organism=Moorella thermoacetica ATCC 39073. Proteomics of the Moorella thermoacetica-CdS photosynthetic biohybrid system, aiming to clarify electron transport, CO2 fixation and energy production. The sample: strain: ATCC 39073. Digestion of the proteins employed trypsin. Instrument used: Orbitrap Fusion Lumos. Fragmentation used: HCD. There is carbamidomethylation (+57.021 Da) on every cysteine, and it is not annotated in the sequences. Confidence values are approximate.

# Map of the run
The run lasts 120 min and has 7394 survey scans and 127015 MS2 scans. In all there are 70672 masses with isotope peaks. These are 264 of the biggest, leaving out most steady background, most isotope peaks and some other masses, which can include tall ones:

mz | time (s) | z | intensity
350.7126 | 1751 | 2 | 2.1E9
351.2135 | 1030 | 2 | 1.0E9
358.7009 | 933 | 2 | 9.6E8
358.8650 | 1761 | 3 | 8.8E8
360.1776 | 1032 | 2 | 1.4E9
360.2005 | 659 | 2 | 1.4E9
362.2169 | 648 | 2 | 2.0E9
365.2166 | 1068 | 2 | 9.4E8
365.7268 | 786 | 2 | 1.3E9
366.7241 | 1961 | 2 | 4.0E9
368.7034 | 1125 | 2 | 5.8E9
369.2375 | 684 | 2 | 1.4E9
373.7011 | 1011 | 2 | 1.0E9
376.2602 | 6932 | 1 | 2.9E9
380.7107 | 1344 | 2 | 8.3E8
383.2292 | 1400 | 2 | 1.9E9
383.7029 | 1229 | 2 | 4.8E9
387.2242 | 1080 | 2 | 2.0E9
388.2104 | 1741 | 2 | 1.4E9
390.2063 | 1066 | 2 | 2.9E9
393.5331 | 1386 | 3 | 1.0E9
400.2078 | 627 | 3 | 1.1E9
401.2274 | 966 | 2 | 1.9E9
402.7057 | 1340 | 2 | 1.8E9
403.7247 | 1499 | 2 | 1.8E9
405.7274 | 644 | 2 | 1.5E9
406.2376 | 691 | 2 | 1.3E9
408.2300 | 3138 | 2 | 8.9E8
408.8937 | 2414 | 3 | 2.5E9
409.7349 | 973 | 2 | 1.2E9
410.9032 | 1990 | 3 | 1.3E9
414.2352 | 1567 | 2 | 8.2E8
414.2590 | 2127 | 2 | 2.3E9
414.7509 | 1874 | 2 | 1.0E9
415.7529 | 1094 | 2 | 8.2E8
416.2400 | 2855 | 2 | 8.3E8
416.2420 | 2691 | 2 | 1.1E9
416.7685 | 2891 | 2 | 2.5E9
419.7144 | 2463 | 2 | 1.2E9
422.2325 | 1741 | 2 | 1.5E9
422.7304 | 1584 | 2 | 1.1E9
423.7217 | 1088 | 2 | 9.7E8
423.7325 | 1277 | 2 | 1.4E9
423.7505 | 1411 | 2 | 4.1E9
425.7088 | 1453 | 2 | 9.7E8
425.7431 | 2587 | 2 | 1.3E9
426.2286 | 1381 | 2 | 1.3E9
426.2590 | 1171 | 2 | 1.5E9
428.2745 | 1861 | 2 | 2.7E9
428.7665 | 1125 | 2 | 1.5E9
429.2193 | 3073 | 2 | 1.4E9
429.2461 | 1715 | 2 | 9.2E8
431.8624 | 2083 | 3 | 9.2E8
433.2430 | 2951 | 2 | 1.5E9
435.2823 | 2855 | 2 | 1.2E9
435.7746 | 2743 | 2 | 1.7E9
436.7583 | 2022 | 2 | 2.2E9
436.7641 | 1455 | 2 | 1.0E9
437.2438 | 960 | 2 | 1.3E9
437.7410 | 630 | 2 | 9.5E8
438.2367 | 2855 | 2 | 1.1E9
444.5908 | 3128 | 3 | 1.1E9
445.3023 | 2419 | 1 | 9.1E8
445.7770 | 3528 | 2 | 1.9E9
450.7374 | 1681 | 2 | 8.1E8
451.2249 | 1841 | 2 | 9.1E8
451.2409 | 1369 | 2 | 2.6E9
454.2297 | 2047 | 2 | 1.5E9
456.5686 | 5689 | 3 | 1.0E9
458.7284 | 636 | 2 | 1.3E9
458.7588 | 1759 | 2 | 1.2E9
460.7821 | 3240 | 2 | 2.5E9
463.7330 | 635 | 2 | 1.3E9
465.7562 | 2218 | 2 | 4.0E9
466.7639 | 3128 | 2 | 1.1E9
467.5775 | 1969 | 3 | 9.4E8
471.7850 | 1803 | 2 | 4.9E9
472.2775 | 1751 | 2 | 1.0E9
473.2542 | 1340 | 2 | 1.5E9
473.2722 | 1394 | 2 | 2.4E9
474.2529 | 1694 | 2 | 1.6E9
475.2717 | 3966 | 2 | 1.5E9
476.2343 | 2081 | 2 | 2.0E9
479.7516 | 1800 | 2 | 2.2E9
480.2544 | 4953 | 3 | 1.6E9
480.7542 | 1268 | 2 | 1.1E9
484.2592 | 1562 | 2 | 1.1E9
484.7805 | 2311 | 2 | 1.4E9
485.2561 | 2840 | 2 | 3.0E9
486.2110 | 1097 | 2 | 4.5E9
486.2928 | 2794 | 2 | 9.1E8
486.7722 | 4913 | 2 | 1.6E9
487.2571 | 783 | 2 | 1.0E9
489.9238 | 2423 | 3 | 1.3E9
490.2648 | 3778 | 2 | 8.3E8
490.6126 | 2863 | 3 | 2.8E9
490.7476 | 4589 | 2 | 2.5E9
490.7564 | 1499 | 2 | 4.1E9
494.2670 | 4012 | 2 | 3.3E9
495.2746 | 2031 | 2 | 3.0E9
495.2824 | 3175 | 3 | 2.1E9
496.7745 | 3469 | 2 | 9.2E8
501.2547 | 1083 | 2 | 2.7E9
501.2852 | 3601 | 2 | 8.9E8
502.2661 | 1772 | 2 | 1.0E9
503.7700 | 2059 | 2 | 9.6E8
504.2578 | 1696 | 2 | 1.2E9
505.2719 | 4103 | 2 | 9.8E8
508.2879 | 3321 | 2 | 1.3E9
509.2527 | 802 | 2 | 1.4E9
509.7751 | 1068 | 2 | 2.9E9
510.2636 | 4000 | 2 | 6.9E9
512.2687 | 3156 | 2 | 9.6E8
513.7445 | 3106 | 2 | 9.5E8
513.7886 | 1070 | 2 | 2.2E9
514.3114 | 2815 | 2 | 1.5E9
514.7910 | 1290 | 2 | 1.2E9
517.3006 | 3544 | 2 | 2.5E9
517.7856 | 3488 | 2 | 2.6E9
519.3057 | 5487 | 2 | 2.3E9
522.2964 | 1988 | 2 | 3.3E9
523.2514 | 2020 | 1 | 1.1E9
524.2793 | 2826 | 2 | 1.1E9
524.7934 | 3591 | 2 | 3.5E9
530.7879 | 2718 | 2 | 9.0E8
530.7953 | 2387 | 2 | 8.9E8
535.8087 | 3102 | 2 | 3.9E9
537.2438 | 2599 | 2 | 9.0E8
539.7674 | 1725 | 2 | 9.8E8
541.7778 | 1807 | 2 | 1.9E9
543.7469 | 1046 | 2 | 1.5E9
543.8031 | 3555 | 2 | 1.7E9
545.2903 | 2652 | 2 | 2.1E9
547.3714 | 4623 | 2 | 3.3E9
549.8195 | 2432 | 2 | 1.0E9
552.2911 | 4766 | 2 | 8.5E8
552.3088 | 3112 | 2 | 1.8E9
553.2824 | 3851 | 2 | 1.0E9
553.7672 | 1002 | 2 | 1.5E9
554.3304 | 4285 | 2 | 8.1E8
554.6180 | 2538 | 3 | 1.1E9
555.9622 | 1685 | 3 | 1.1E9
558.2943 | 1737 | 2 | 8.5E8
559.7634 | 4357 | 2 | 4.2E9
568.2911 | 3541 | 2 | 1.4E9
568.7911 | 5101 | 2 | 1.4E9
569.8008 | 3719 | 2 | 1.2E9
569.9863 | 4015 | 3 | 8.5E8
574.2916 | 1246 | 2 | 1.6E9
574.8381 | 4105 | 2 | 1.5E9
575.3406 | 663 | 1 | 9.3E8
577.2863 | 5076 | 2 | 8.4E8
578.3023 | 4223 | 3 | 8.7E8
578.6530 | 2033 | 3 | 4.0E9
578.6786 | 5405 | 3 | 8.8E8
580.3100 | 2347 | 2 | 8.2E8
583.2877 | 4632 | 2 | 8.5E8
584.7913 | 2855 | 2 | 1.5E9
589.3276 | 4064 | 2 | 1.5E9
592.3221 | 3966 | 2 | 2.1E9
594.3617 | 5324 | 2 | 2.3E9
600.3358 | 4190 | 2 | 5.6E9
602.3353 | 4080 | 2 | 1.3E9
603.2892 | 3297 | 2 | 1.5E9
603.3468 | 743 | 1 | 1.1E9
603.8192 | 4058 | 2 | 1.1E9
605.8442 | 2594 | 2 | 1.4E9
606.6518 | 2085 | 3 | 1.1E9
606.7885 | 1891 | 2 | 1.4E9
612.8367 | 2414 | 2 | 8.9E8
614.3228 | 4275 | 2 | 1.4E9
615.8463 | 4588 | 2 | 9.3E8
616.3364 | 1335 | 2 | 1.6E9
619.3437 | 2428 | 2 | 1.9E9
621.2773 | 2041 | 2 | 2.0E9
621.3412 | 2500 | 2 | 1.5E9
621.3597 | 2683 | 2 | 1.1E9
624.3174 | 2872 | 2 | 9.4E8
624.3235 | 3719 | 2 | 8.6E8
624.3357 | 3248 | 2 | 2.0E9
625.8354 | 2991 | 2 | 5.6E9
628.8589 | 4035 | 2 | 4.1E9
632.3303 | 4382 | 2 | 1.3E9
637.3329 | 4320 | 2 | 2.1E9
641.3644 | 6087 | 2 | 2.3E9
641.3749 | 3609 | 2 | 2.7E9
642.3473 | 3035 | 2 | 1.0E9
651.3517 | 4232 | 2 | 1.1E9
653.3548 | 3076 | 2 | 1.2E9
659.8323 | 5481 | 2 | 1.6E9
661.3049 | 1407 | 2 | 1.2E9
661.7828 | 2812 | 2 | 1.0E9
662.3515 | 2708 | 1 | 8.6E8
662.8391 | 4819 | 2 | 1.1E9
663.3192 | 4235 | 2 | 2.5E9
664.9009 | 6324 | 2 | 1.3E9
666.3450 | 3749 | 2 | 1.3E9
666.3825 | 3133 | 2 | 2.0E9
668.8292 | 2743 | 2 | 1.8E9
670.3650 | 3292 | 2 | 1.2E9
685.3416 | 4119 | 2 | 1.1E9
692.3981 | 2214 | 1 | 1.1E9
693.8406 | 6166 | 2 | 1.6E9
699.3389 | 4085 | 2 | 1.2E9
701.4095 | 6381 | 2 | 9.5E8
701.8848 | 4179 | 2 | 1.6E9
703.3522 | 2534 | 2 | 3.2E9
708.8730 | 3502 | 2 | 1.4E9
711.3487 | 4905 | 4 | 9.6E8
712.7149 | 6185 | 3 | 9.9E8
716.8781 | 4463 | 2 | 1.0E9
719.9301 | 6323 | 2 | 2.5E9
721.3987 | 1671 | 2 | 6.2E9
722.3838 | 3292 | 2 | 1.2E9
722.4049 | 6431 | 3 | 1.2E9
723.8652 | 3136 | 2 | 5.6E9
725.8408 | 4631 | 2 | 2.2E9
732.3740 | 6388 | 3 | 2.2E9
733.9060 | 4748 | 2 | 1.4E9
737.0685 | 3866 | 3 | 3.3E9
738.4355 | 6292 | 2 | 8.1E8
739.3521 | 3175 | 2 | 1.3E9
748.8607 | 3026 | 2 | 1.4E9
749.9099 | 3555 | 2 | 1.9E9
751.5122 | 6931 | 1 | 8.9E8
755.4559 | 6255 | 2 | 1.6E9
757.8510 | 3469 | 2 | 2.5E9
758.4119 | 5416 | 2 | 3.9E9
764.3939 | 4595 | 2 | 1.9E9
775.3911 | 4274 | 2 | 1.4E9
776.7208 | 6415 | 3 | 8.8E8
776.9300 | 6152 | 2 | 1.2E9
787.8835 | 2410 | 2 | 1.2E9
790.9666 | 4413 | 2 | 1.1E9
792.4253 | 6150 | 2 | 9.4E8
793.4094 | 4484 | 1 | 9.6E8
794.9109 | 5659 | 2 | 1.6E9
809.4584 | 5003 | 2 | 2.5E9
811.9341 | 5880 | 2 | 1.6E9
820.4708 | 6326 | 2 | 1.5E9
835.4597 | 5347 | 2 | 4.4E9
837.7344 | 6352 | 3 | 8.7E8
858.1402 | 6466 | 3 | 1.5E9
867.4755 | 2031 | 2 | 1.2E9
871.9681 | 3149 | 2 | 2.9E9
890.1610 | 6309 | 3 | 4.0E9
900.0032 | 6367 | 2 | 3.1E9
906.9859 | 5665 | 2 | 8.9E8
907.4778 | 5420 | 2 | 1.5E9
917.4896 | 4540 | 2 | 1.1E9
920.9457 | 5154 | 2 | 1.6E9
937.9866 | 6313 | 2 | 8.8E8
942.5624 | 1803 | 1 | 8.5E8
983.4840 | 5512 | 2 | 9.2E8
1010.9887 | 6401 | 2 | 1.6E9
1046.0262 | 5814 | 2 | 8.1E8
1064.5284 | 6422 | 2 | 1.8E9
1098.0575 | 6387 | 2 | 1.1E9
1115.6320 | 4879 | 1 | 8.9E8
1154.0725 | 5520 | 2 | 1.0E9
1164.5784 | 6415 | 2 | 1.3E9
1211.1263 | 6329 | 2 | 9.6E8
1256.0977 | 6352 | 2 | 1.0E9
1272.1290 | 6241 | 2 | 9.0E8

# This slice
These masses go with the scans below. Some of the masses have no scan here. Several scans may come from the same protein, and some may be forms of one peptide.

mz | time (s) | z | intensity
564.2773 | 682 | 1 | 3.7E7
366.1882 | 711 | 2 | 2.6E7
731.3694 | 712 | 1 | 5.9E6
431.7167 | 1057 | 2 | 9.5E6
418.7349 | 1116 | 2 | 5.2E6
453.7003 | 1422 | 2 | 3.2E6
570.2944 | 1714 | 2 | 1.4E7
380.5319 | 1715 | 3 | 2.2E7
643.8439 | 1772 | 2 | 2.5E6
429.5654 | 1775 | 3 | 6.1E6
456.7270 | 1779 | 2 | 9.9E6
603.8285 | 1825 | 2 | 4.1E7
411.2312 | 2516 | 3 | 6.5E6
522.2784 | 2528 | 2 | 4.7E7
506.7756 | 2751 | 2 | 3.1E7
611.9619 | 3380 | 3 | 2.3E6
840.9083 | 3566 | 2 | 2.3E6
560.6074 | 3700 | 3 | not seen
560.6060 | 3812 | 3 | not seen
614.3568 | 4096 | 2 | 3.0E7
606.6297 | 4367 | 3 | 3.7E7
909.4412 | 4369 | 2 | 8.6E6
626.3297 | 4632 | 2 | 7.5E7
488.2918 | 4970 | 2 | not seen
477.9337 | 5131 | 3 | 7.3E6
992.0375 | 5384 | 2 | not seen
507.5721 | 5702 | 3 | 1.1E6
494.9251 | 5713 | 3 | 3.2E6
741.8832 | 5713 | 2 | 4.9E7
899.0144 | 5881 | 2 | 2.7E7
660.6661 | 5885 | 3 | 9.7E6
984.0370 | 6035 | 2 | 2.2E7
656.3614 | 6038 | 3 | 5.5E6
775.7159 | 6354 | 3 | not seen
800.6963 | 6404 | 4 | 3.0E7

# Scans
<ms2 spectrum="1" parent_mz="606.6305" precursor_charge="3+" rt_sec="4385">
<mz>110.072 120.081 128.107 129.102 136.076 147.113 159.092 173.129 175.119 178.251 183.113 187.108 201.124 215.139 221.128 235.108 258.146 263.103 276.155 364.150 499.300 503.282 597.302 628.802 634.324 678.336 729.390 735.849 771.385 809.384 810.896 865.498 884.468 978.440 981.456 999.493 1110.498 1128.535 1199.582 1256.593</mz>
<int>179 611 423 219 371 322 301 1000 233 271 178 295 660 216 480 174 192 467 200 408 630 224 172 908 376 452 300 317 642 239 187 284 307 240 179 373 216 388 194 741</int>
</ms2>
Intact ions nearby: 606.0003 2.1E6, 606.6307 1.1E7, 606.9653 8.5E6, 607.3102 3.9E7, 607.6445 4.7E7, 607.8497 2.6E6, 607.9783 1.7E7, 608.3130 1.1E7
Sequence: VTFDVGAEDIHMNIEK
Confidence in the match: 0.99
Protein: Argininosuccinate lyase (argH, Q2RG68)
Explained peaks: 110.072 (imm H), 120.081 (imm F), 129.102 (y1-H2O), 147.113 (y1), 173.129 (a2), 183.113 (b2-H2O), 201.124 (b2), 235.108 (int FD-CO), 258.146 (y2-H2O), 263.103 (int FD), 276.155 (y2), 364.150 (int TFD), 503.282 (y4), 628.802 (y11++), 634.324 (y5), 678.336 (y12++), 735.849 (y13++), 771.385 (y6), 809.384 (y14++), 884.468 (y7), 999.493 (y8), 1128.535 (y9), 1199.582 (y10), 1256.593 (y11)

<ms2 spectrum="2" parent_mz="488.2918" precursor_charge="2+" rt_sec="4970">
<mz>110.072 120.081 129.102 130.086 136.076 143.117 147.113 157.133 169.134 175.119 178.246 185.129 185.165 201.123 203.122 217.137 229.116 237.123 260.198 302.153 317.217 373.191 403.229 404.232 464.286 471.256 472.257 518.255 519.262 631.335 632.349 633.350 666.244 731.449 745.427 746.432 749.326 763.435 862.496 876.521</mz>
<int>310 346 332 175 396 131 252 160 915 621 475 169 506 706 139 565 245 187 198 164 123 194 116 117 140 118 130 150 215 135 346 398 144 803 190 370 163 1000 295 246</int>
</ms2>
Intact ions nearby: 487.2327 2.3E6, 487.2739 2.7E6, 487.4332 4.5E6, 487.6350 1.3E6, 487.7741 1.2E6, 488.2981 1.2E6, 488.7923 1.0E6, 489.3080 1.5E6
Sequence: LMGMLAVLK
Confidence in the match: 0.99
Protein: Argininosuccinate lyase (argH, Q2RG68)
Explained peaks: 129.102 (y1-H2O), 130.086 (y1-NH3), 147.113 (y1), 217.137 (a2), 260.198 (y2), 302.153 (b3), 731.449 (y7), 862.496 (y8)

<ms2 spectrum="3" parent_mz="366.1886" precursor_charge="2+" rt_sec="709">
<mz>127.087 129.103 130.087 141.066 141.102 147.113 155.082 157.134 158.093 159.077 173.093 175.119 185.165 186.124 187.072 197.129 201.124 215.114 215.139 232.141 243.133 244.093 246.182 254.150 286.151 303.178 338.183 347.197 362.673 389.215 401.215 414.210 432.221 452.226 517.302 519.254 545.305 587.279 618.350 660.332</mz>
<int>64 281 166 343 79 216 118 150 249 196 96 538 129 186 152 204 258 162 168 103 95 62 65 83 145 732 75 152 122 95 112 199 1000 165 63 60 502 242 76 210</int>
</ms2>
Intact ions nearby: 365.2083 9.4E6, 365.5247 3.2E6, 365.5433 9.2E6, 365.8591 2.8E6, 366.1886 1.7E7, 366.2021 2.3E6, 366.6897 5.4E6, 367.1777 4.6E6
Sequence: ADIEAGR
Confidence in the match: 0.99
Protein: Argininosuccinate lyase (argH, Q2RG68)
Explained peaks: 158.093 (y1-NH3), 159.077 (a2), 175.119 (y1), 187.072 (b2), 215.114 (y2-NH3), 215.139 (int IE-CO), 232.141 (y2), 243.133 (int IE), 286.151 (y3-NH3), 303.178 (y3), 414.210 (y4-H2O), 432.221 (y4), 545.305 (y5), 660.332 (y6)

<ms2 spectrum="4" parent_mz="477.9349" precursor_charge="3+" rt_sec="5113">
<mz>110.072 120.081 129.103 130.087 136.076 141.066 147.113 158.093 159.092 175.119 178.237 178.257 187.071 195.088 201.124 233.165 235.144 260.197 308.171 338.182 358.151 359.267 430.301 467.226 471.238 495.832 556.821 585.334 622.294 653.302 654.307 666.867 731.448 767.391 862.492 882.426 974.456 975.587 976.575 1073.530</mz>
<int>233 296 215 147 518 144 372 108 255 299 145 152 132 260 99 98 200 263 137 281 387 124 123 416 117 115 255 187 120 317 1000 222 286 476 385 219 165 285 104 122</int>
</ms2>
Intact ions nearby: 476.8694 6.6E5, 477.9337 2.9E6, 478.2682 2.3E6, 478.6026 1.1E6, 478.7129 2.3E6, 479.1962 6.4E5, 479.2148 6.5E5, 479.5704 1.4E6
Relative to scan 2, this peptide measures about 456.21 Da heavier. Shared peaks include scan 2's y1, y2, y7 and y8.
Sequence: VYGHLMGMLAVLK
Confidence in the match: 0.99
Protein: Argininosuccinate lyase (argH, Q2RG68)
Explained peaks: 110.072 (imm H), 129.103 (y1-H2O), 130.087 (y1-NH3), 136.076 (imm Y), 147.113 (y1), 235.144 (a2), 260.197 (y2), 308.171 (int GHL), 358.151 (int YGH), 359.267 (y3), 430.301 (y4), 471.238 (int YGHL), 556.821 (y10++), 585.334 (y11++), 666.867 (y12++), 731.448 (y7), 862.492 (y8), 975.587 (y9), 1073.530 (b10)

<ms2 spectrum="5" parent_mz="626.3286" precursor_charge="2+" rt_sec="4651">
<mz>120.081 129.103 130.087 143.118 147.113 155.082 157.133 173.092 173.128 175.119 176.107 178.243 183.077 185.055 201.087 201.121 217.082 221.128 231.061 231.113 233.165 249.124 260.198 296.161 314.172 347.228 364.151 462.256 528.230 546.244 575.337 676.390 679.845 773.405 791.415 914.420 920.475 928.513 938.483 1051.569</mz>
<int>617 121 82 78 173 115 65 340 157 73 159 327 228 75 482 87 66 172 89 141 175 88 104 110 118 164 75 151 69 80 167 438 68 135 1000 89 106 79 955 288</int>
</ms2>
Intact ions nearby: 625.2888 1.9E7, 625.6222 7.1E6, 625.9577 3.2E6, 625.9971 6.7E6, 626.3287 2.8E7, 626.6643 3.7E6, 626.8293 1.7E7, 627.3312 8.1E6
Sequence: EALFDTLDTVK
Confidence in the match: 0.99
Protein: Argininosuccinate lyase (argH, Q2RG68)
Explained peaks: 120.081 (imm F), 129.103 (y1-H2O), 130.087 (y1-NH3), 147.113 (y1), 173.092 (a2), 183.077 (b2-H2O), 201.087 (b2), 217.082 (int DT), 296.161 (b3-H2O), 314.172 (b3), 347.228 (y3), 364.151 (int FDT), 462.256 (y4), 575.337 (y5), 676.390 (y6), 773.405 (y7-H2O), 791.415 (y7), 920.475 (y8-H2O), 938.483 (y8), 1051.569 (y9)

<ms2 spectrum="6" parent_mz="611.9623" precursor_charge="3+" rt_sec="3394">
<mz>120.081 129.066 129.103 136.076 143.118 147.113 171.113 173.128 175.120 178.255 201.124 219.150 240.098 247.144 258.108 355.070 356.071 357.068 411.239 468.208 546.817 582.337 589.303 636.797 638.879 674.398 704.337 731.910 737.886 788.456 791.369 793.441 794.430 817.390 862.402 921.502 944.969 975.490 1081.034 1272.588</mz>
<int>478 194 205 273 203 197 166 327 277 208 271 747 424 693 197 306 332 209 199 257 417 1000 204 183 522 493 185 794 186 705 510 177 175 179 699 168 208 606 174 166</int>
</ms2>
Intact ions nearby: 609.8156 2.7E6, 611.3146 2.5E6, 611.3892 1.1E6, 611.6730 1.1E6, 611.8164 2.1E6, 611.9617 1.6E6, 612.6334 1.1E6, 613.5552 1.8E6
Against scan 1, the neutral mass is about 16.00 Da heavier. The peaks in common include scan 1's b2 and y1. Shifted by that mass, divided by the ion's charge: scan 1's y11 to 1272.588, y11++ to 636.797.
Sequence: VTFDVGAEDIHM[Oxidation]NIEK
Confidence in the match: 0.60
Protein: Argininosuccinate lyase (argH, Q2RG68), if the peptide is right
Explained peaks: 120.081 (imm F), 129.103 (y1-H2O), 147.113 (y1), 173.128 (a2), 201.124 (b2), 636.797 (y11++), 1272.588 (y11)
Probable second peptide in the scan: VFIASWNQEK/2 at m/z 611.32, with 247.144 (b2), 704.337 (y5), 791.369 (y6), 862.402 (y7), 975.490 (y8)

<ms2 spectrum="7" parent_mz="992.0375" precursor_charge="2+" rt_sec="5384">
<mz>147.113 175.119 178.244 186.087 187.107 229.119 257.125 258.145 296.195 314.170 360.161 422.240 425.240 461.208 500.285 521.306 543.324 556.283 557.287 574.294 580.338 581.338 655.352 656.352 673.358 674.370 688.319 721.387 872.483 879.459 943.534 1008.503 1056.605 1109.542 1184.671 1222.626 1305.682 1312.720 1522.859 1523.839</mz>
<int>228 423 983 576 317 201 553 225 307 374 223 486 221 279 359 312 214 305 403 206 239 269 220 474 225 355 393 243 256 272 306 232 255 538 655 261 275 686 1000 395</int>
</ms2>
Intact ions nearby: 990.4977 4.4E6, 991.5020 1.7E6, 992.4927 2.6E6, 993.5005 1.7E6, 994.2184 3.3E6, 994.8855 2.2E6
Sequence: VDVM[Oxidation]PLGAGALAGTTLPIDR
Confidence in the match: 0.90
Protein: Argininosuccinate lyase (argH, Q2RG68)
Explained peaks: 175.119 (y1), 187.107 (a2), 314.170 (b3), 461.208 (b4), 500.285 (y4), 872.483 (y8), 943.534 (y9), 1056.605 (y10), 1184.671 (y12), 1312.720 (y14), 1522.859 (y16)
Probable second peptide in the scan: GQAAGDLM[Oxidation]ITESAAEVFQK/2 at m/z 991.49, with 147.113 (y1), 186.087 (b2), 257.125 (b3), 422.240 (y3), 521.306 (y4), 721.387 (y6), 879.459 (y8), 1008.503 (y9), 1109.542 (y10), 1222.626 (y11)

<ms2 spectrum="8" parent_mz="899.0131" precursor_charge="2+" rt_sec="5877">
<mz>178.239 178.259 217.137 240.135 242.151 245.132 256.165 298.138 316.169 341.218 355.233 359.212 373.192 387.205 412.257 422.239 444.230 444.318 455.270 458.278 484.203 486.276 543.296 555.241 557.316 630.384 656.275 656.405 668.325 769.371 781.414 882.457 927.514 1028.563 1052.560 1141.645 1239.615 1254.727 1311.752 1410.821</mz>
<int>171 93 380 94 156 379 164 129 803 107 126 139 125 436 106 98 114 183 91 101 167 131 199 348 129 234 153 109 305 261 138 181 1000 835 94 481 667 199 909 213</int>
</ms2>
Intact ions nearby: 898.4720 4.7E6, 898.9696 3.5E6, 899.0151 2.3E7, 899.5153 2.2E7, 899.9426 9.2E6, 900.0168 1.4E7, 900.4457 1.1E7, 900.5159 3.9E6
Sequence: MLAAVGLITPAEGEAIIK
Confidence in the match: 0.99
Protein: Argininosuccinate lyase (argH, Q2RG68)
Explained peaks: 217.137 (a2), 242.151 (int AAV), 245.132 (b2), 256.165 (int LAA), 298.138 (int PAE), 316.169 (b3), 341.218 (int AVGL), 355.233 (int LAAV), 359.212 (a4), 387.205 (b4), 444.318 (y4), 458.278 (a5), 484.203 (int PAEGE), 486.276 (b5), 543.296 (b6), 555.241 (int PAEGEA), 630.384 (y6), 927.514 (y9), 1028.563 (y10), 1141.645 (y11), 1254.727 (y12), 1311.752 (y13), 1410.821 (y14)

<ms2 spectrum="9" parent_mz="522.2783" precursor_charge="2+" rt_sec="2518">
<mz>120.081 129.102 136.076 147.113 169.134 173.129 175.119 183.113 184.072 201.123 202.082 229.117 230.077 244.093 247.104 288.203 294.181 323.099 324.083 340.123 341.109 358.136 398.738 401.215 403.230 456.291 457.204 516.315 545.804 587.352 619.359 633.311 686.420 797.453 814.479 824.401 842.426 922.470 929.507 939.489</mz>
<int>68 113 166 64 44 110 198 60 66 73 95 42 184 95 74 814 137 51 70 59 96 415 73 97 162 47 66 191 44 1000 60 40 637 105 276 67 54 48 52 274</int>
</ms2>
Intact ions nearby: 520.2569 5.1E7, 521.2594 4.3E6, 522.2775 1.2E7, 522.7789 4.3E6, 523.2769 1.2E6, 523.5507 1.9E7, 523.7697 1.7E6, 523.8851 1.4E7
Sequence: NDQVALDLR
Confidence in the match: 0.99
Protein: Argininosuccinate lyase (argH, Q2RG68)
Explained peaks: 175.119 (y1), 201.123 (int LD-CO), 202.082 (a2), 229.117 (int LD), 230.077 (b2), 244.093 (int DQ), 288.203 (y2), 294.181 (y5++), 340.123 (b3-H2O), 341.109 (b3-NH3), 358.136 (b3), 398.738 (y7-H2O++), 403.230 (y3), 457.204 (b4), 516.315 (y4), 587.352 (y5), 686.420 (y6), 797.453 (y7-NH3), 814.479 (y7), 929.507 (y8)

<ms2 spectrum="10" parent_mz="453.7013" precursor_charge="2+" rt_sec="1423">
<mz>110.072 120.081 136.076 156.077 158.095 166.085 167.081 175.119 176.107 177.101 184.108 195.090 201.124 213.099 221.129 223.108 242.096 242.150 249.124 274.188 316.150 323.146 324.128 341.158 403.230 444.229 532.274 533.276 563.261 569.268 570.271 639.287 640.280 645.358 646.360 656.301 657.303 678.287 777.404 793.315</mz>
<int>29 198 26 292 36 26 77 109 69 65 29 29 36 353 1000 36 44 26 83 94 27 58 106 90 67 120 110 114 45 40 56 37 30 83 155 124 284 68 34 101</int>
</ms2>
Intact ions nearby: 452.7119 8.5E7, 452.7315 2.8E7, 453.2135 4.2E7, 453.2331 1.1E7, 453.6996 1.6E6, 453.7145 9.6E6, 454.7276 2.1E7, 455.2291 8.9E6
Sequence: LDDCLDR
Confidence in the match: 0.90
Protein: Argininosuccinate lyase (argH, Q2RG68)
Explained peaks: 158.095 (y1-NH3), 175.119 (y1), 201.124 (a2), 316.150 (a3), 403.230 (y3), 563.261 (y4), 678.287 (y5), 793.315 (y6)

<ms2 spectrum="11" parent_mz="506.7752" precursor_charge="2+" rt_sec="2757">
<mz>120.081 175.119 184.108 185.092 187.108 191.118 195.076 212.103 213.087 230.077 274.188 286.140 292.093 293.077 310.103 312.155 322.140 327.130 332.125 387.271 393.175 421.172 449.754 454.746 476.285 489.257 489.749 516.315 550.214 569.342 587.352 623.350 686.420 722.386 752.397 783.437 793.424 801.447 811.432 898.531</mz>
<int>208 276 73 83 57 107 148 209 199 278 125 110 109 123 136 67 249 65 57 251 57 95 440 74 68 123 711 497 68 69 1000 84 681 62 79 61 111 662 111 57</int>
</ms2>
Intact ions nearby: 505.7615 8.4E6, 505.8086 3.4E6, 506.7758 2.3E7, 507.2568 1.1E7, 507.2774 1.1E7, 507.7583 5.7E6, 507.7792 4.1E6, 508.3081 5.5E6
Sequence: NPDVAELVR
Confidence in the match: 0.99
Protein: Argininosuccinate lyase (argH, Q2RG68)
Explained peaks: 175.119 (y1), 184.108 (a2), 185.092 (int PD-CO), 195.076 (b2-NH3), 212.103 (b2), 213.087 (int PD), 274.188 (y2), 286.140 (int DVA), 310.103 (b3-NH3), 312.155 (int PDV), 327.130 (b3), 387.271 (y3), 449.754 (y8++), 516.315 (y4), 569.342 (y5-H2O), 587.352 (y5), 686.420 (y6), 783.437 (y7-H2O), 801.447 (y7)

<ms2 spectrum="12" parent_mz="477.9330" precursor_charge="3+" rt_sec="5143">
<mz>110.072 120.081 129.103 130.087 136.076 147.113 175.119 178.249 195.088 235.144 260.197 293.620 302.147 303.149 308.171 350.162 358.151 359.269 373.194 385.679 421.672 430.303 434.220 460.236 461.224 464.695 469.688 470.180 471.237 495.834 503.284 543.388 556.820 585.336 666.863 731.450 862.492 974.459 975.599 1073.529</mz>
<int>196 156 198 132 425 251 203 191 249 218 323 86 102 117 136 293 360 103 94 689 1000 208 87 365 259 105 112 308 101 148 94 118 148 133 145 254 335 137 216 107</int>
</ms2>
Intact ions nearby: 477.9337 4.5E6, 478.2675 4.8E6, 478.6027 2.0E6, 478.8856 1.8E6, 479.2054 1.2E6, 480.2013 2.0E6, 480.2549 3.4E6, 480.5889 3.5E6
Same precursor as scan 4. Recurring here: scan 4's y2, y3, y4, y7, y8, y10++, y11++ and y12++.
Sequence: VYGHLMGMLAVLK
Confidence in the match: 0.99
Protein: Argininosuccinate lyase (argH, Q2RG68)
Explained peaks: 110.072 (imm H), 129.103 (y1-H2O), 130.087 (y1-NH3), 136.076 (imm Y), 147.113 (y1), 235.144 (a2), 260.197 (y2), 302.147 (b3-H2O), 308.171 (int GHL), 358.151 (int YGH), 359.269 (y3), 430.303 (y4), 471.237 (int YGHL), 543.388 (y5), 556.820 (y10++), 585.336 (y11++), 666.863 (y12++), 731.450 (y7), 862.492 (y8), 1073.529 (b10)

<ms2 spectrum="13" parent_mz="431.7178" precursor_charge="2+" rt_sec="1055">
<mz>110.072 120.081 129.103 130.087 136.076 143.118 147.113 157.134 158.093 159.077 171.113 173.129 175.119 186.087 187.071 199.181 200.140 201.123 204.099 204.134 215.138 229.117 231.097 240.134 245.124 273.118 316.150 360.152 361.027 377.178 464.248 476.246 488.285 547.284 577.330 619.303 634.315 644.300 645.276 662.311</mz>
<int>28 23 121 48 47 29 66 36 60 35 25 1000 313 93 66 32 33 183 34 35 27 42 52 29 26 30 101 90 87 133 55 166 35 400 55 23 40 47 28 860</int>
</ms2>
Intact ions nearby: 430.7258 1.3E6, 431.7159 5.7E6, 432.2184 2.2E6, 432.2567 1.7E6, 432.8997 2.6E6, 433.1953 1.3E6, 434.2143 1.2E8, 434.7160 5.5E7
Sequence: SLDAVSDR
Confidence in the match: 0.99
Protein: Argininosuccinate lyase (argH, Q2RG68)
Explained peaks: 143.118 (int AV-CO), 158.093 (y1-NH3), 159.077 (int DA-CO), 171.113 (int AV), 173.129 (a2), 175.119 (y1), 187.071 (int DA), 201.123 (b2), 229.117 (int LD), 273.118 (y2-NH3), 316.150 (b3), 360.152 (y3-NH3), 377.178 (y3), 476.246 (y4), 547.284 (y5), 644.300 (y6-H2O), 662.311 (y6)

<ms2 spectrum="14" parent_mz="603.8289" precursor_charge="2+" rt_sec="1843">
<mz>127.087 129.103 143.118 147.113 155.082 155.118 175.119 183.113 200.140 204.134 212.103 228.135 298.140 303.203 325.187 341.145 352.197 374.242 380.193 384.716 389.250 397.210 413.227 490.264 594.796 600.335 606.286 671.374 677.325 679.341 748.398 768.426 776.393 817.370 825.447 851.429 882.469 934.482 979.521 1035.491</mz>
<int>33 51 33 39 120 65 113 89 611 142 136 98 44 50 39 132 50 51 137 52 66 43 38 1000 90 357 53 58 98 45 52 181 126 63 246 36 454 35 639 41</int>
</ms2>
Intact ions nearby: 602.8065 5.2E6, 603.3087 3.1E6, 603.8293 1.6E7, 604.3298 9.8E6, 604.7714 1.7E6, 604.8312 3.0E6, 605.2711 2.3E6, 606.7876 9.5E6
Sequence: NLPGGPAPEAVGK
Confidence in the match: 0.99
Protein: Argininosuccinate lyase (argH, Q2RG68)
Explained peaks: 127.087 (int PG-CO), 129.103 (y1-H2O), 147.113 (y1), 155.082 (int PG), 200.140 (a2), 204.134 (y2), 212.103 (int PGG), 228.135 (b2), 298.140 (int APE), 303.203 (y3), 325.187 (b3), 374.242 (y4), 380.193 (int PGGPA), 384.716 (y8++), 397.210 (int PEAV), 413.227 (y9++), 490.264 (y11++), 600.335 (y6), 671.374 (y7), 768.426 (y8), 825.447 (y9), 882.469 (y10), 979.521 (y11)

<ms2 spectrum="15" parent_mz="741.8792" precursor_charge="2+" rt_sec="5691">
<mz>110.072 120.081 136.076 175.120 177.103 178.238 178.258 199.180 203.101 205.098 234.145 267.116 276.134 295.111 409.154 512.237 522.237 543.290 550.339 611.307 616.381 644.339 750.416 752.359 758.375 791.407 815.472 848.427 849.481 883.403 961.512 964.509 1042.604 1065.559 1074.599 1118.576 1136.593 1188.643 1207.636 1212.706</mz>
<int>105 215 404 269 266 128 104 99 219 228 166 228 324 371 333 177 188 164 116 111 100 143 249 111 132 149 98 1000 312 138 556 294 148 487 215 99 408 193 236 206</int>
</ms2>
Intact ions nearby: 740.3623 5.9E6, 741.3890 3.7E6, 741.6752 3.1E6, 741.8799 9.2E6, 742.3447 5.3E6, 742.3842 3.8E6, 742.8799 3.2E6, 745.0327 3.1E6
Sequence: GFAAATDVAEYLVR
Confidence in the match: 0.90
Protein: Argininosuccinate lyase (argH, Q2RG68)
Explained peaks: 120.081 (imm F), 136.076 (imm Y), 175.120 (y1), 177.103 (a2), 205.098 (b2), 276.134 (b3), 550.339 (y4), 750.416 (y6), 849.481 (y7), 964.509 (y8), 1065.559 (y9), 1118.576 (y10-H2O), 1136.593 (y10), 1207.636 (y11)
Probable second peptide in the scan: M[Oxidation]FNLLGFTPEAAR/2 at m/z 741.87, with 295.111 (b2), 409.154 (b3), 522.237 (b4), 543.290 (y5), 644.339 (y6), 791.407 (y7), 848.427 (y8), 961.512 (y9), 1074.599 (y10), 1188.643 (y11)

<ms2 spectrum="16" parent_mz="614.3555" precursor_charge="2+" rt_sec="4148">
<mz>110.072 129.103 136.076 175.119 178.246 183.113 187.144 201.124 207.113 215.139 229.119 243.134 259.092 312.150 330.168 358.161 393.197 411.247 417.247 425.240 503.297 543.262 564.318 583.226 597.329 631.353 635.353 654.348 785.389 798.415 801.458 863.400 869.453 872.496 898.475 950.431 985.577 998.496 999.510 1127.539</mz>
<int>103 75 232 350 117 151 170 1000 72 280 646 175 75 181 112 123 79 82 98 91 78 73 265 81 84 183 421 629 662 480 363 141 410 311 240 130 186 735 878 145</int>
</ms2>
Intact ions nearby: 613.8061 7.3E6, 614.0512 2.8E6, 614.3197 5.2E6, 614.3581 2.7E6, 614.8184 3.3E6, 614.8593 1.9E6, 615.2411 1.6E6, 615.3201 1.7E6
Sequence: EILAGIQAGLSR
Confidence in the match: 0.98
Protein: Argininosuccinate lyase (argH, Q2RG68)
Explained peaks: 175.119 (y1), 215.139 (a2), 243.134 (b2), 503.297 (y5), 631.353 (y6), 801.458 (y8), 872.496 (y9), 985.577 (y10)
Probable second peptide in the scan: VEEAYAFLER/2 at m/z 613.81, with 229.119 (b2), 358.161 (b3), 417.247 (y3), 564.318 (y4), 635.353 (y5), 798.415 (y6), 869.453 (y7), 998.496 (y8), 1127.539 (y9)

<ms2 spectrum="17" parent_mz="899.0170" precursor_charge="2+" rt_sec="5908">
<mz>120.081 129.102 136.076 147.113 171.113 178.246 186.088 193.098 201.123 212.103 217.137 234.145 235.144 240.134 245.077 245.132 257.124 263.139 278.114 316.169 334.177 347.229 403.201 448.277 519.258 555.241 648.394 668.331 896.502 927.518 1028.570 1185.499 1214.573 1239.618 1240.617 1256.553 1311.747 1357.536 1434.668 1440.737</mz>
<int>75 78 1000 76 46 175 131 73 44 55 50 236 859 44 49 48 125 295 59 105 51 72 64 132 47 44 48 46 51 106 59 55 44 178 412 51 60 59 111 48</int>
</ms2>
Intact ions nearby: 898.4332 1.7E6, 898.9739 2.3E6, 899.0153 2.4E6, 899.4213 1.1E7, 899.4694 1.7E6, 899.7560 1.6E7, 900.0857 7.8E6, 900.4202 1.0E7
The same precursor as scan 8. Recurring here: that scan's b2, b3, y9, y10 and y13.
Sequence: MLAAVGLITPAEGEAIIK
Confidence in the match: 0.90
Protein: Argininosuccinate lyase (argH, Q2RG68)
Explained peaks: 129.102 (y1-H2O), 147.113 (y1), 217.137 (a2), 245.132 (b2), 316.169 (b3), 927.518 (y9), 1028.570 (y10), 1311.747 (y13)

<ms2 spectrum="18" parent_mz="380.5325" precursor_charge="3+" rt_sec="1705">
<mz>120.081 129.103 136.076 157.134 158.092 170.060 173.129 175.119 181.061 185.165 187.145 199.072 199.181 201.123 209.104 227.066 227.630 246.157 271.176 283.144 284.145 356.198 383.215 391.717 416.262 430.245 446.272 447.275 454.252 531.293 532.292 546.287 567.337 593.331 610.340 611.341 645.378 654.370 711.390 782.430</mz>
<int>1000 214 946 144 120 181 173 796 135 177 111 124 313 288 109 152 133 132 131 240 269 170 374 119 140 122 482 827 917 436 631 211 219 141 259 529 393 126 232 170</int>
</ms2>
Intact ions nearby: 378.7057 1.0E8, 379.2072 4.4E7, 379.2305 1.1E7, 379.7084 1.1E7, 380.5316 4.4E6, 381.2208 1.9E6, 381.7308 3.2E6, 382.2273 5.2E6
Sequence: EDIAGSIAHAR
Confidence in the match: 0.99
Protein: Argininosuccinate lyase (argH, Q2RG68)
Explained peaks: 158.092 (y1-NH3), 175.119 (y1), 227.066 (b2-H2O), 227.630 (y4++), 246.157 (y2), 356.198 (y7++), 383.215 (y3), 391.717 (y8++), 454.252 (y4), 567.337 (y5), 654.370 (y6), 711.390 (y7), 782.430 (y8)

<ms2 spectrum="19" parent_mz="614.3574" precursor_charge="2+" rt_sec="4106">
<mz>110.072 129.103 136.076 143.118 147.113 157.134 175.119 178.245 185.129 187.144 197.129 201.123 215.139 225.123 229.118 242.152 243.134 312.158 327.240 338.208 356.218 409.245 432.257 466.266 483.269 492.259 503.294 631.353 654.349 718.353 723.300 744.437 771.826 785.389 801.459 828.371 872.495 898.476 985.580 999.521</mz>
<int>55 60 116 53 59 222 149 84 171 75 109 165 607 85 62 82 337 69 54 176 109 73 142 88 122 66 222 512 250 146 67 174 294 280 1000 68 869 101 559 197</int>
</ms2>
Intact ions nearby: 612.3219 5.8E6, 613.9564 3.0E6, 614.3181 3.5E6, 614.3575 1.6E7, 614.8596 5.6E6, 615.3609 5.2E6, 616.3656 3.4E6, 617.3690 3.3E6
The same precursor as scan 16. The peaks in common include scan 16's b2, y1, y5, y6, y8, y9 and y10.
Sequence: EILAGIQAGLSR
Confidence in the match: 0.99
Protein: Argininosuccinate lyase (argH, Q2RG68)
Explained peaks: 157.134 (int LA-CO), 175.119 (y1), 185.129 (int LA), 201.123 (int LS), 215.139 (a2), 225.123 (b2-H2O), 242.152 (int IQ), 243.134 (b2), 338.208 (b3-H2O), 356.218 (b3), 409.245 (b4-H2O), 432.257 (y4), 466.266 (b5-H2O), 503.294 (y5), 631.353 (y6), 744.437 (y7), 801.459 (y8), 872.495 (y9), 985.580 (y10)

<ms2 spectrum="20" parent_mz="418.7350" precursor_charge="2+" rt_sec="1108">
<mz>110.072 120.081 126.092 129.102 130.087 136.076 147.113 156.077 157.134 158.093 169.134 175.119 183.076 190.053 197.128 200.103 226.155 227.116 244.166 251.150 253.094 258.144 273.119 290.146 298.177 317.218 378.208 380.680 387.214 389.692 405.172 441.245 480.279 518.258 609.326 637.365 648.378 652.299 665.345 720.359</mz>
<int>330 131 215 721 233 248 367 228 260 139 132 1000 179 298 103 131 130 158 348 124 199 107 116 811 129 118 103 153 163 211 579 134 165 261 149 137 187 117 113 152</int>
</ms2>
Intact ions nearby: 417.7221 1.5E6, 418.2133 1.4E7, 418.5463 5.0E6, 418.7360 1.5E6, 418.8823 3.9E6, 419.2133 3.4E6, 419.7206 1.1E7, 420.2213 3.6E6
Sequence: AQPVTLAH
Confidence in the match: 0.65
Protein: Argininosuccinate lyase (argH, Q2RG68), if the peptide is right
Explained peaks: 110.072 (imm H), 156.077 (y1), 183.076 (b2-NH3), 200.103 (b2), 227.116 (y2), 378.208 (b4-H2O), 441.245 (y4), 637.365 (y6)

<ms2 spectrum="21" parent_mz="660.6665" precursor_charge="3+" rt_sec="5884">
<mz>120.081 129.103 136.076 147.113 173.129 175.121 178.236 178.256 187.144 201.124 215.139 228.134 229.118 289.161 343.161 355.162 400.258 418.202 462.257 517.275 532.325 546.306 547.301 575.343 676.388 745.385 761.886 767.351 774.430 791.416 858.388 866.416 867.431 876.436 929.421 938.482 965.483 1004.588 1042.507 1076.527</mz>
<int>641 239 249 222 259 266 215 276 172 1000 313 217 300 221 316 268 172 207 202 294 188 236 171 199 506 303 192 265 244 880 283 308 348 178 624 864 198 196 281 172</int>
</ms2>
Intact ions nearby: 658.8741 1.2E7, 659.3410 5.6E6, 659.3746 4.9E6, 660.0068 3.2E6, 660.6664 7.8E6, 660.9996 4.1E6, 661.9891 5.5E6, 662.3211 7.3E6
Against scan 5, the neutral mass is about 728.34 Da heavier. Recurring here: scan 5's y1, y4, y5, y6, y7 and y8. Shifted by that mass: that scan's b2 to 929.421 (b8 here), b3 to 1042.507 (b9 here).
Sequence: DLQEDKEALFDTLDTVK
Confidence in the match: 0.99
Protein: Argininosuccinate lyase (argH, Q2RG68)
Explained peaks: 120.081 (imm F), 129.103 (y1-H2O), 147.113 (y1), 187.144 (int TL-CO), 201.124 (a2), 215.139 (int TL), 229.118 (b2), 462.257 (y4), 575.343 (y5), 676.388 (y6), 791.416 (y7), 858.388 (b7), 867.431 (y15-H2O++), 876.436 (y15++), 929.421 (b8), 938.482 (y8), 1042.507 (b9)

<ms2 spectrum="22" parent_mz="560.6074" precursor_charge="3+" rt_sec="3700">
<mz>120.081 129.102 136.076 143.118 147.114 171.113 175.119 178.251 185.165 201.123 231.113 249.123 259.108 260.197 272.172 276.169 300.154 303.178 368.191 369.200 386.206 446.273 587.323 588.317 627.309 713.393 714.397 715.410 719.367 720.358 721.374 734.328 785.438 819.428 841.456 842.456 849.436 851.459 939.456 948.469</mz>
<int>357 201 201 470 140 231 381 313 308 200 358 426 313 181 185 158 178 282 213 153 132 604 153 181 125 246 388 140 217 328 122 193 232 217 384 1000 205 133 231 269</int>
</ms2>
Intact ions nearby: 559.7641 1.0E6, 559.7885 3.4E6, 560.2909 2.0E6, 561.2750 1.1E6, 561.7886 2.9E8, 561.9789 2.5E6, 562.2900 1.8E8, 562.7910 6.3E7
Sequence: LVEDFHSSISFDQR
Confidence in the match: 0.90
Protein: Argininosuccinate lyase (argH, Q2RG68)
Explained peaks: 120.081 (imm F), 175.119 (y1), 185.165 (a2), 303.178 (y2), 734.328 (y12++), 939.456 (y8)

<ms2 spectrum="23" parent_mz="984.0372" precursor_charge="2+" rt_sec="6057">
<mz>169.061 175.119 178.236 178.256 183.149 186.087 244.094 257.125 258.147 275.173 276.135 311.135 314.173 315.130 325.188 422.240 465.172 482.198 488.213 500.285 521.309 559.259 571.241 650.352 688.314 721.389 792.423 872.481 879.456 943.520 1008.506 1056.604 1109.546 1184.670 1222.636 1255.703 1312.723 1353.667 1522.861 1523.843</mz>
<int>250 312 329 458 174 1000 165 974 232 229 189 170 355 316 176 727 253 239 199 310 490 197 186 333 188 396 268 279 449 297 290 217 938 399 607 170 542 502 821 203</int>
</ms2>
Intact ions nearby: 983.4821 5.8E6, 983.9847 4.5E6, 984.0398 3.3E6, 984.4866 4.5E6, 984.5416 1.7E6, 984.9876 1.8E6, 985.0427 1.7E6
Compared with scan 7, this peptide measures about 16.00 Da lighter. Recurring here: that scan's y1, y4, y8, y9, y10, y12, y14 and y16.
Sequence: VDVMPLGAGALAGTTLPIDR
Confidence in the match: 0.99
Protein: Argininosuccinate lyase (argH, Q2RG68)
Explained peaks: 175.119 (y1), 314.173 (b3), 500.285 (y4), 872.481 (y8), 943.520 (y9), 1056.604 (y10), 1184.670 (y12), 1255.703 (y13), 1312.723 (y14), 1522.861 (y16)
Probable second peptide in the scan: GQAAGDLMITESAAEVFQK/2 at m/z 983.48, with 186.087 (b2), 257.125 (b3), 275.173 (y2), 422.240 (y3), 521.309 (y4), 650.352 (y5), 721.389 (y6), 792.423 (y7), 879.456 (y8), 1008.506 (y9), 1109.546 (y10), 1222.636 (y11), 1353.667 (y12)

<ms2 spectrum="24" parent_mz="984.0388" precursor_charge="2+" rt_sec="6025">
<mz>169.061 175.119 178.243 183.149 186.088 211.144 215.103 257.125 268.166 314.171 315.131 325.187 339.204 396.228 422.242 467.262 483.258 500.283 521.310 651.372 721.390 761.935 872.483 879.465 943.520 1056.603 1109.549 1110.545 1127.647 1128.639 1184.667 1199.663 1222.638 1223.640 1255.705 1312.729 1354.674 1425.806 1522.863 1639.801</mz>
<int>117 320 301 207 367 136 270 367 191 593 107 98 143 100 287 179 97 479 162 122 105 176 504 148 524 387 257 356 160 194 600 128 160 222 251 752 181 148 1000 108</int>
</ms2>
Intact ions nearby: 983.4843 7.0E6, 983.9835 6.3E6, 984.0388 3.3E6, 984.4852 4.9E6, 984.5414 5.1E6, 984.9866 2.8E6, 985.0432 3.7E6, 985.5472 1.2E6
Same precursor as scan 23. The peaks in common include scan 23's y4, y8, y9, y10, y12, y13, y14 and y16.
Sequence: VDVMPLGAGALAGTTLPIDR
Confidence in the match: 0.99
Protein: Argininosuccinate lyase (argH, Q2RG68)
Explained peaks: 175.119 (y1), 183.149 (int PL-CO), 211.144 (int PL), 215.103 (b2), 268.166 (int PLG), 314.171 (b3), 339.204 (int PLGA), 467.262 (int PLGAGA), 483.258 (y4-NH3), 500.283 (y4), 761.935 (y16++), 872.483 (y8), 943.520 (y9), 1056.603 (y10), 1127.647 (y11), 1184.667 (y12), 1255.705 (y13), 1312.729 (y14), 1425.806 (y15), 1522.863 (y16)
Probable second peptide in the scan: GQAAGDLMITESAAEVFQK/2 at m/z 983.48, with 186.088 (b2), 257.125 (b3), 422.242 (y3), 521.310 (y4), 721.390 (y6), 1109.549 (y10), 1222.638 (y11)

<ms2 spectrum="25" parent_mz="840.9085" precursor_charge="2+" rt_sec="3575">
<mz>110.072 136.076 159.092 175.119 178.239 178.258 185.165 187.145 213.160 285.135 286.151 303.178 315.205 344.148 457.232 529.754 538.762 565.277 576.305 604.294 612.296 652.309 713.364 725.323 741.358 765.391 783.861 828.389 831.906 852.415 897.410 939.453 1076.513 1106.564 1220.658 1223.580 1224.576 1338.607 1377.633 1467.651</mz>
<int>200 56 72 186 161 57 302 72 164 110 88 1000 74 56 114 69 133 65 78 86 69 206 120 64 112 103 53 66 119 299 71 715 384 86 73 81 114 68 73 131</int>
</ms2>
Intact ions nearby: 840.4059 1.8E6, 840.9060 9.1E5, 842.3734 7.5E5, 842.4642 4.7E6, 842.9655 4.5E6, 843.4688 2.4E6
Sequence: LVEDFHSSISFDQR picked at isotope +1
Confidence in the match: 0.99
Protein: Argininosuccinate lyase (argH, Q2RG68)
Explained peaks: 110.072 (imm H), 175.119 (y1), 185.165 (a2), 213.160 (b2), 285.135 (int FH), 286.151 (y2-NH3), 303.178 (y2), 344.148 (int VED), 457.232 (b4), 529.754 (y9-H2O++), 538.762 (y9++), 565.277 (y4), 576.305 (a5), 604.294 (b5), 612.296 (y10++), 652.309 (y5), 713.364 (a6), 725.323 (y12-H2O++), 741.358 (b6), 765.391 (y6), 783.861 (y13++), 828.389 (b7), 852.415 (y7), 897.410 (b8-H2O), 939.453 (y8), 1076.513 (y9), 1223.580 (y10), 1224.576 (y10 13C), 1338.607 (y11), 1377.633 (b12), 1467.651 (y12)

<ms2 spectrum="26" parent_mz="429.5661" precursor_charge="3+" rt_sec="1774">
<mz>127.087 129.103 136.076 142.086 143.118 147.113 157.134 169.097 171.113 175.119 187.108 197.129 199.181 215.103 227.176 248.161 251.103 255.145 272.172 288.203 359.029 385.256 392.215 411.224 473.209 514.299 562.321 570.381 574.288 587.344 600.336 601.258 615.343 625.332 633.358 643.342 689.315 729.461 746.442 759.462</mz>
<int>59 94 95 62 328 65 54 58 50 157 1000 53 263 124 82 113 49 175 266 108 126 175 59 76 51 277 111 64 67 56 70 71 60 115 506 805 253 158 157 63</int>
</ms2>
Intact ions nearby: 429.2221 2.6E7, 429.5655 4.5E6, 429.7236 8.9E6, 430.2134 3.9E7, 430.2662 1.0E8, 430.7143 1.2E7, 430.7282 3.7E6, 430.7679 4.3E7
Relative to scan 9, the neutral mass is about 243.13 Da heavier. The peaks in common include that scan's y1, y2 and y5. Shifted by that mass: that scan's b2 to 473.209 (b4 here), b3 to 601.258 (b5 here).
Sequence: SRNDQVALDLR
Confidence in the match: 0.90
Protein: Argininosuccinate lyase (argH, Q2RG68)
Explained peaks: 175.119 (y1), 288.203 (y2), 473.209 (b4), 587.344 (y5), 600.336 (y10++), 601.258 (b5)
Probable second peptide in the scan: ILAGLGTSK/2 at m/z 430.27, with 147.113 (y1), 227.176 (b2), 392.215 (y4), 562.321 (y6), 633.358 (y7), 746.442 (y8)

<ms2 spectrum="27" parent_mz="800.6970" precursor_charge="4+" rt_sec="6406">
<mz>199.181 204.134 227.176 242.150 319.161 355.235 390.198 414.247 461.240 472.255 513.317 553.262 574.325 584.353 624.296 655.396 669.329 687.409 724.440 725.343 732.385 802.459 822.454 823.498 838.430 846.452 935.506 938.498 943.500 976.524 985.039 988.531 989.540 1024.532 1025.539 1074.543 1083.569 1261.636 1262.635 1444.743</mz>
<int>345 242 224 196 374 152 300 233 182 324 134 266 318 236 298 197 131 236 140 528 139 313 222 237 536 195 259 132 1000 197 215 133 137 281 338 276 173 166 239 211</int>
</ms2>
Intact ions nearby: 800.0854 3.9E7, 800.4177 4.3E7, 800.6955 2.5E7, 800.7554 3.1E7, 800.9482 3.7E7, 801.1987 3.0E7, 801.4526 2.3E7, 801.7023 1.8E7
Sequence: LLAGLQQVLVDLAAQHLQTIMPGYTHLQK
Confidence in the match: 0.90
Protein: Argininosuccinate lyase (argH, Q2RG68)
Explained peaks: 199.181 (a2), 227.176 (b2), 242.150 (int LAG), 355.235 (b4), 472.255 (y8++), 724.440 (b7), 823.498 (b8), 846.452 (y7), 943.500 (y8), 1025.539 (y18++), 1074.543 (y9)

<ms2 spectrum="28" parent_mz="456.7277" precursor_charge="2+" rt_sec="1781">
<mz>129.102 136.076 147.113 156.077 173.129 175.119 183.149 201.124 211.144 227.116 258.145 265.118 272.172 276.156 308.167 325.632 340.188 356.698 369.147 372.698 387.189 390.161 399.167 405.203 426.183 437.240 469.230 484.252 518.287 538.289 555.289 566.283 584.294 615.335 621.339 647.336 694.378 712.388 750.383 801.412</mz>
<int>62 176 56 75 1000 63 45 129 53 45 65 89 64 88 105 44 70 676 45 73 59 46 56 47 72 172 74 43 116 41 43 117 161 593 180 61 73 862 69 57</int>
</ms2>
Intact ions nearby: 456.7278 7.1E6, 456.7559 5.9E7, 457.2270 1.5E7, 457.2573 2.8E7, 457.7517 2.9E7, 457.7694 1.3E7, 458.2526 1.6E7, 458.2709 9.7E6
Compared with scan 18, this peptide measures about 227.13 Da lighter. Moved by the same mass: scan 18's y3 to 156.077 (y1 here), y4 to 227.116 (y2 here), y7 to 484.252 (y5 here), y8 to 555.289 (y6 here).
Sequence: EDIAGSIAH
Confidence in the match: 0.65
Protein: Argininosuccinate lyase (argH, Q2RG68), if the peptide is right
Explained peaks: 156.077 (y1), 227.116 (y2), 484.252 (y5), 555.289 (y6)

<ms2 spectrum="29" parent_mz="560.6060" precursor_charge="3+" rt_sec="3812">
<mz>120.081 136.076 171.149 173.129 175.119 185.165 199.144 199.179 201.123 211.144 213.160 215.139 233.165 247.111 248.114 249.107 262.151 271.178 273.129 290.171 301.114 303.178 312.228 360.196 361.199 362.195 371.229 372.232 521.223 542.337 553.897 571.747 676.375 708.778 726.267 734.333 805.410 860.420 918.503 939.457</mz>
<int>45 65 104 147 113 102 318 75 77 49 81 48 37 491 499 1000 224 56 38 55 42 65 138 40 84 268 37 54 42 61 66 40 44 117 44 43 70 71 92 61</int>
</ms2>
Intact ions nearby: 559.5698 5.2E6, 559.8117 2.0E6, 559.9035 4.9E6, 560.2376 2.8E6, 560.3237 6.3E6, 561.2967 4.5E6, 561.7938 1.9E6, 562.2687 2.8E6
The same precursor as scan 22, but 2 min later. Recurring here: scan 22's y1, y2, y8 and y12++.
Sequence: LVEDFHSSISFDQR
Confidence in the match: 0.90
Protein: Argininosuccinate lyase (argH, Q2RG68)
Explained peaks: 120.081 (imm F), 175.119 (y1), 185.165 (a2), 213.160 (b2), 303.178 (y2), 734.333 (y12++), 939.457 (y8)

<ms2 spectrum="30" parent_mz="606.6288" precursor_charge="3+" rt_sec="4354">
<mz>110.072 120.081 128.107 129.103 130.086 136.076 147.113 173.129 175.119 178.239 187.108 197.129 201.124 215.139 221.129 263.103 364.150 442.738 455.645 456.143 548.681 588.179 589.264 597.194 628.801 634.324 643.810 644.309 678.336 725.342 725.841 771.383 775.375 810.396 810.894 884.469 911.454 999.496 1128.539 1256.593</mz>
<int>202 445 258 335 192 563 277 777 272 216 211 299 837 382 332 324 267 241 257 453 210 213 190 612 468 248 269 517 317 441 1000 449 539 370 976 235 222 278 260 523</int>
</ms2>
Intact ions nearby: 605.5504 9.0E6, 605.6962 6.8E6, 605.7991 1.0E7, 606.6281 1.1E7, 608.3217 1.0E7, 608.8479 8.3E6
Same precursor as scan 1. Shared peaks include scan 1's y5, y6, y7, y8, y9, y11, y11++ and y12++.
Sequence: VTFDVGAEDIHMNIEK
Confidence in the match: 0.99
Protein: Argininosuccinate lyase (argH, Q2RG68)
Explained peaks: 110.072 (imm H), 120.081 (imm F), 129.103 (y1-H2O), 130.086 (y1-NH3), 147.113 (y1), 173.129 (a2), 201.124 (b2), 364.150 (int TFD), 442.738 (y7++), 628.801 (y11++), 634.324 (y5), 678.336 (y12++), 771.383 (y6), 884.469 (y7), 999.496 (y8), 1128.539 (y9), 1256.593 (y11)

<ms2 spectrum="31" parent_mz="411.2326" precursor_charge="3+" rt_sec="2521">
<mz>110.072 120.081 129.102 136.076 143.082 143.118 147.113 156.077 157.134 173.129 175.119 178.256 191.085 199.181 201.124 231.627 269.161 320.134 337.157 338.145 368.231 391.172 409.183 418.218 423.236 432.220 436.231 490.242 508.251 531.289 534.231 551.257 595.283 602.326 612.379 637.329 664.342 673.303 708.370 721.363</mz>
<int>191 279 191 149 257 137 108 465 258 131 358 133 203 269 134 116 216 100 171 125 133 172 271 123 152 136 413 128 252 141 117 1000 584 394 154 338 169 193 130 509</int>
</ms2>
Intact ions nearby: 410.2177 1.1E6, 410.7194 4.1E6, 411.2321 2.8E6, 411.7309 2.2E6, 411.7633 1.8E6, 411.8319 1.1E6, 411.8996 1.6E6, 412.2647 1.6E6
Sequence: EAHAVVGSLVLH
Confidence in the match: 0.99
Protein: Argininosuccinate lyase (argH, Q2RG68)
Explained peaks: 110.072 (imm H), 156.077 (y1), 269.161 (y2), 320.134 (b3-H2O), 338.145 (b3), 368.231 (y3), 391.172 (b4-H2O), 409.183 (b4), 490.242 (b5-H2O), 508.251 (b5), 664.342 (b7)

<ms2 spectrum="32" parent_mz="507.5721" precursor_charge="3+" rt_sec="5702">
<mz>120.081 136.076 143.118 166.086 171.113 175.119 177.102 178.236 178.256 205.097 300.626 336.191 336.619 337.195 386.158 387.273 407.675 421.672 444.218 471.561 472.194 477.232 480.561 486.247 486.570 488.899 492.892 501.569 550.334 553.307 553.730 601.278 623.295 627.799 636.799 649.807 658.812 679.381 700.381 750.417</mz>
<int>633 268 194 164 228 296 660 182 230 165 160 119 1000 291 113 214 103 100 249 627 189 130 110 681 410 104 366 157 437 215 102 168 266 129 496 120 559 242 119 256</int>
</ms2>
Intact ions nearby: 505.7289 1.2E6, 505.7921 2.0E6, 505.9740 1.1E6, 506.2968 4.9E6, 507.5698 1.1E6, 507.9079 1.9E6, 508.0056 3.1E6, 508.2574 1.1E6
Against scan 15, this peptide measures about 37.95 Da heavier. Shared peaks include scan 15's b2, y1, y4 and y6.
Sequence: GFAAATDVAEYLVR and a calcium ion in place of two protons (+37.947 Da), position not fixed by the fragments
Confidence in the match: 0.90
Protein: Argininosuccinate lyase (argH, Q2RG68)
Explained peaks: 120.081 (imm F), 136.076 (imm Y), 175.119 (y1), 177.102 (a2), 205.097 (b2), 387.273 (y3), 477.232 (int AEYL), 501.569 (parent-H2O+++), 550.334 (y4), 623.295 (y11++), 649.807 (y12-H2O++), 658.812 (y12++), 679.381 (y5), 750.417 (y6)

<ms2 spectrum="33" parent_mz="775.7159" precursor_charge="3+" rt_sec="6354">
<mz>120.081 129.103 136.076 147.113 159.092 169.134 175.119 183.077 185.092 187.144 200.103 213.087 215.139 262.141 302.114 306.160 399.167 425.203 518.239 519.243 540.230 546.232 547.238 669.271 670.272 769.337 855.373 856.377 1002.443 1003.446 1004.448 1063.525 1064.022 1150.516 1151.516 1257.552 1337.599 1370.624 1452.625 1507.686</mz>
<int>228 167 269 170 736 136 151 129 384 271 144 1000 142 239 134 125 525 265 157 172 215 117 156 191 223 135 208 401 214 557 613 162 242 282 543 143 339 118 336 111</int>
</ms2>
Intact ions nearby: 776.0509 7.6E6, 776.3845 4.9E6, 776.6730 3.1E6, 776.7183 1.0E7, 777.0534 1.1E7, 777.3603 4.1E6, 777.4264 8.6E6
Sequence: AQPVTLAHHLMAYFEMFYR
Confidence in the match: 0.90
Protein: Argininosuccinate lyase (argH, Q2RG68)
Explained peaks: 120.081 (imm F), 136.076 (imm Y), 175.119 (y1), 183.077 (b2-NH3), 200.103 (b2), 1063.525 (y17++), 1064.022 (y17++ 13C), 1257.552 (y9), 1370.624 (y10), 1507.686 (y11)

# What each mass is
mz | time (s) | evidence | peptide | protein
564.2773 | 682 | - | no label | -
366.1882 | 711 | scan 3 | ADIEAGR | argH
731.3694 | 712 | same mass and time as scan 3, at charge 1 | ADIEAGR | argH
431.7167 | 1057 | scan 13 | SLDAVSDR | argH
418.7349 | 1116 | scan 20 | AQPVTLAH (uncertain) | argH, if the peptide is right
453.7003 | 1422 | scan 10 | LDDCLDR | argH
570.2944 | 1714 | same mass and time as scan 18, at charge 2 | EDIAGSIAHAR | argH
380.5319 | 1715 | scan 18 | EDIAGSIAHAR | argH
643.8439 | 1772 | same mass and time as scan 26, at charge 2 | SRNDQVALDLR | argH
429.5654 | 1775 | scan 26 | SRNDQVALDLR | argH
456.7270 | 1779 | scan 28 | EDIAGSIAH (uncertain) | argH, if the peptide is right
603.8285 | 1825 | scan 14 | NLPGGPAPEAVGK | argH
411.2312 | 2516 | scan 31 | EAHAVVGSLVLH | argH
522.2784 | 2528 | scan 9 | NDQVALDLR | argH
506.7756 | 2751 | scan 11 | NPDVAELVR | argH
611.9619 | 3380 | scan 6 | VTFDVGAEDIHM[Oxidation]NIEK (uncertain) | argH, if the peptide is right
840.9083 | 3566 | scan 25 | LVEDFHSSISFDQR picked at isotope +1 | argH
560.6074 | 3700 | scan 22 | LVEDFHSSISFDQR | argH
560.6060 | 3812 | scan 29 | LVEDFHSSISFDQR | argH
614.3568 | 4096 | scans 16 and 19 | EILAGIQAGLSR | argH
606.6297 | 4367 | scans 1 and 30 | VTFDVGAEDIHMNIEK | argH
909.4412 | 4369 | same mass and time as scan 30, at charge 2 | VTFDVGAEDIHMNIEK | argH
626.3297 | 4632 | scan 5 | EALFDTLDTVK | argH
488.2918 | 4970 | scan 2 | LMGMLAVLK | argH
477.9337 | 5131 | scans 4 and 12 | VYGHLMGMLAVLK | argH
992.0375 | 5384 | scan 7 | VDVM[Oxidation]PLGAGALAGTTLPIDR | argH
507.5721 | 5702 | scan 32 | GFAAATDVAEYLVR + a calcium ion in place of two protons (+37.947 Da) (site open) | argH
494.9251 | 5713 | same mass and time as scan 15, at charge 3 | GFAAATDVAEYLVR | argH
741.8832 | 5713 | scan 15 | GFAAATDVAEYLVR | argH
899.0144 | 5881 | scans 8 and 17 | MLAAVGLITPAEGEAIIK | argH
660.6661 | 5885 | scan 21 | DLQEDKEALFDTLDTVK | argH
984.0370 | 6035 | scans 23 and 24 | VDVMPLGAGALAGTTLPIDR | argH
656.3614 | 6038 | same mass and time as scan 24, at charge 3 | VDVMPLGAGALAGTTLPIDR | argH
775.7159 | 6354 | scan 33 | AQPVTLAHHLMAYFEMFYR | argH
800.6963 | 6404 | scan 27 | LLAGLQQVLVDLAAQHLQTIMPGYTHLQK | argH

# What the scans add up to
- Scans 1, 2, 3, 4, 5, 7, 8, 9, 10, 11, 12, 13, 14, 15, 16, 17, 18, 19, 21, 22, 23, 24, 25, 26, 27, 29, 30, 31, 32 and 33: 21 peptides of Argininosuccinate lyase (argH, Q2RG68). These scans cover residues 15-28, 32-60, 67-89, 107-117, 130-177, 182-208, 224-231, 284-292, 298-310, 319-335, 362-375, 382-393, 434-446 and 453-464 of its 464 residues. Scans 6, 20 and 28 may belong here too.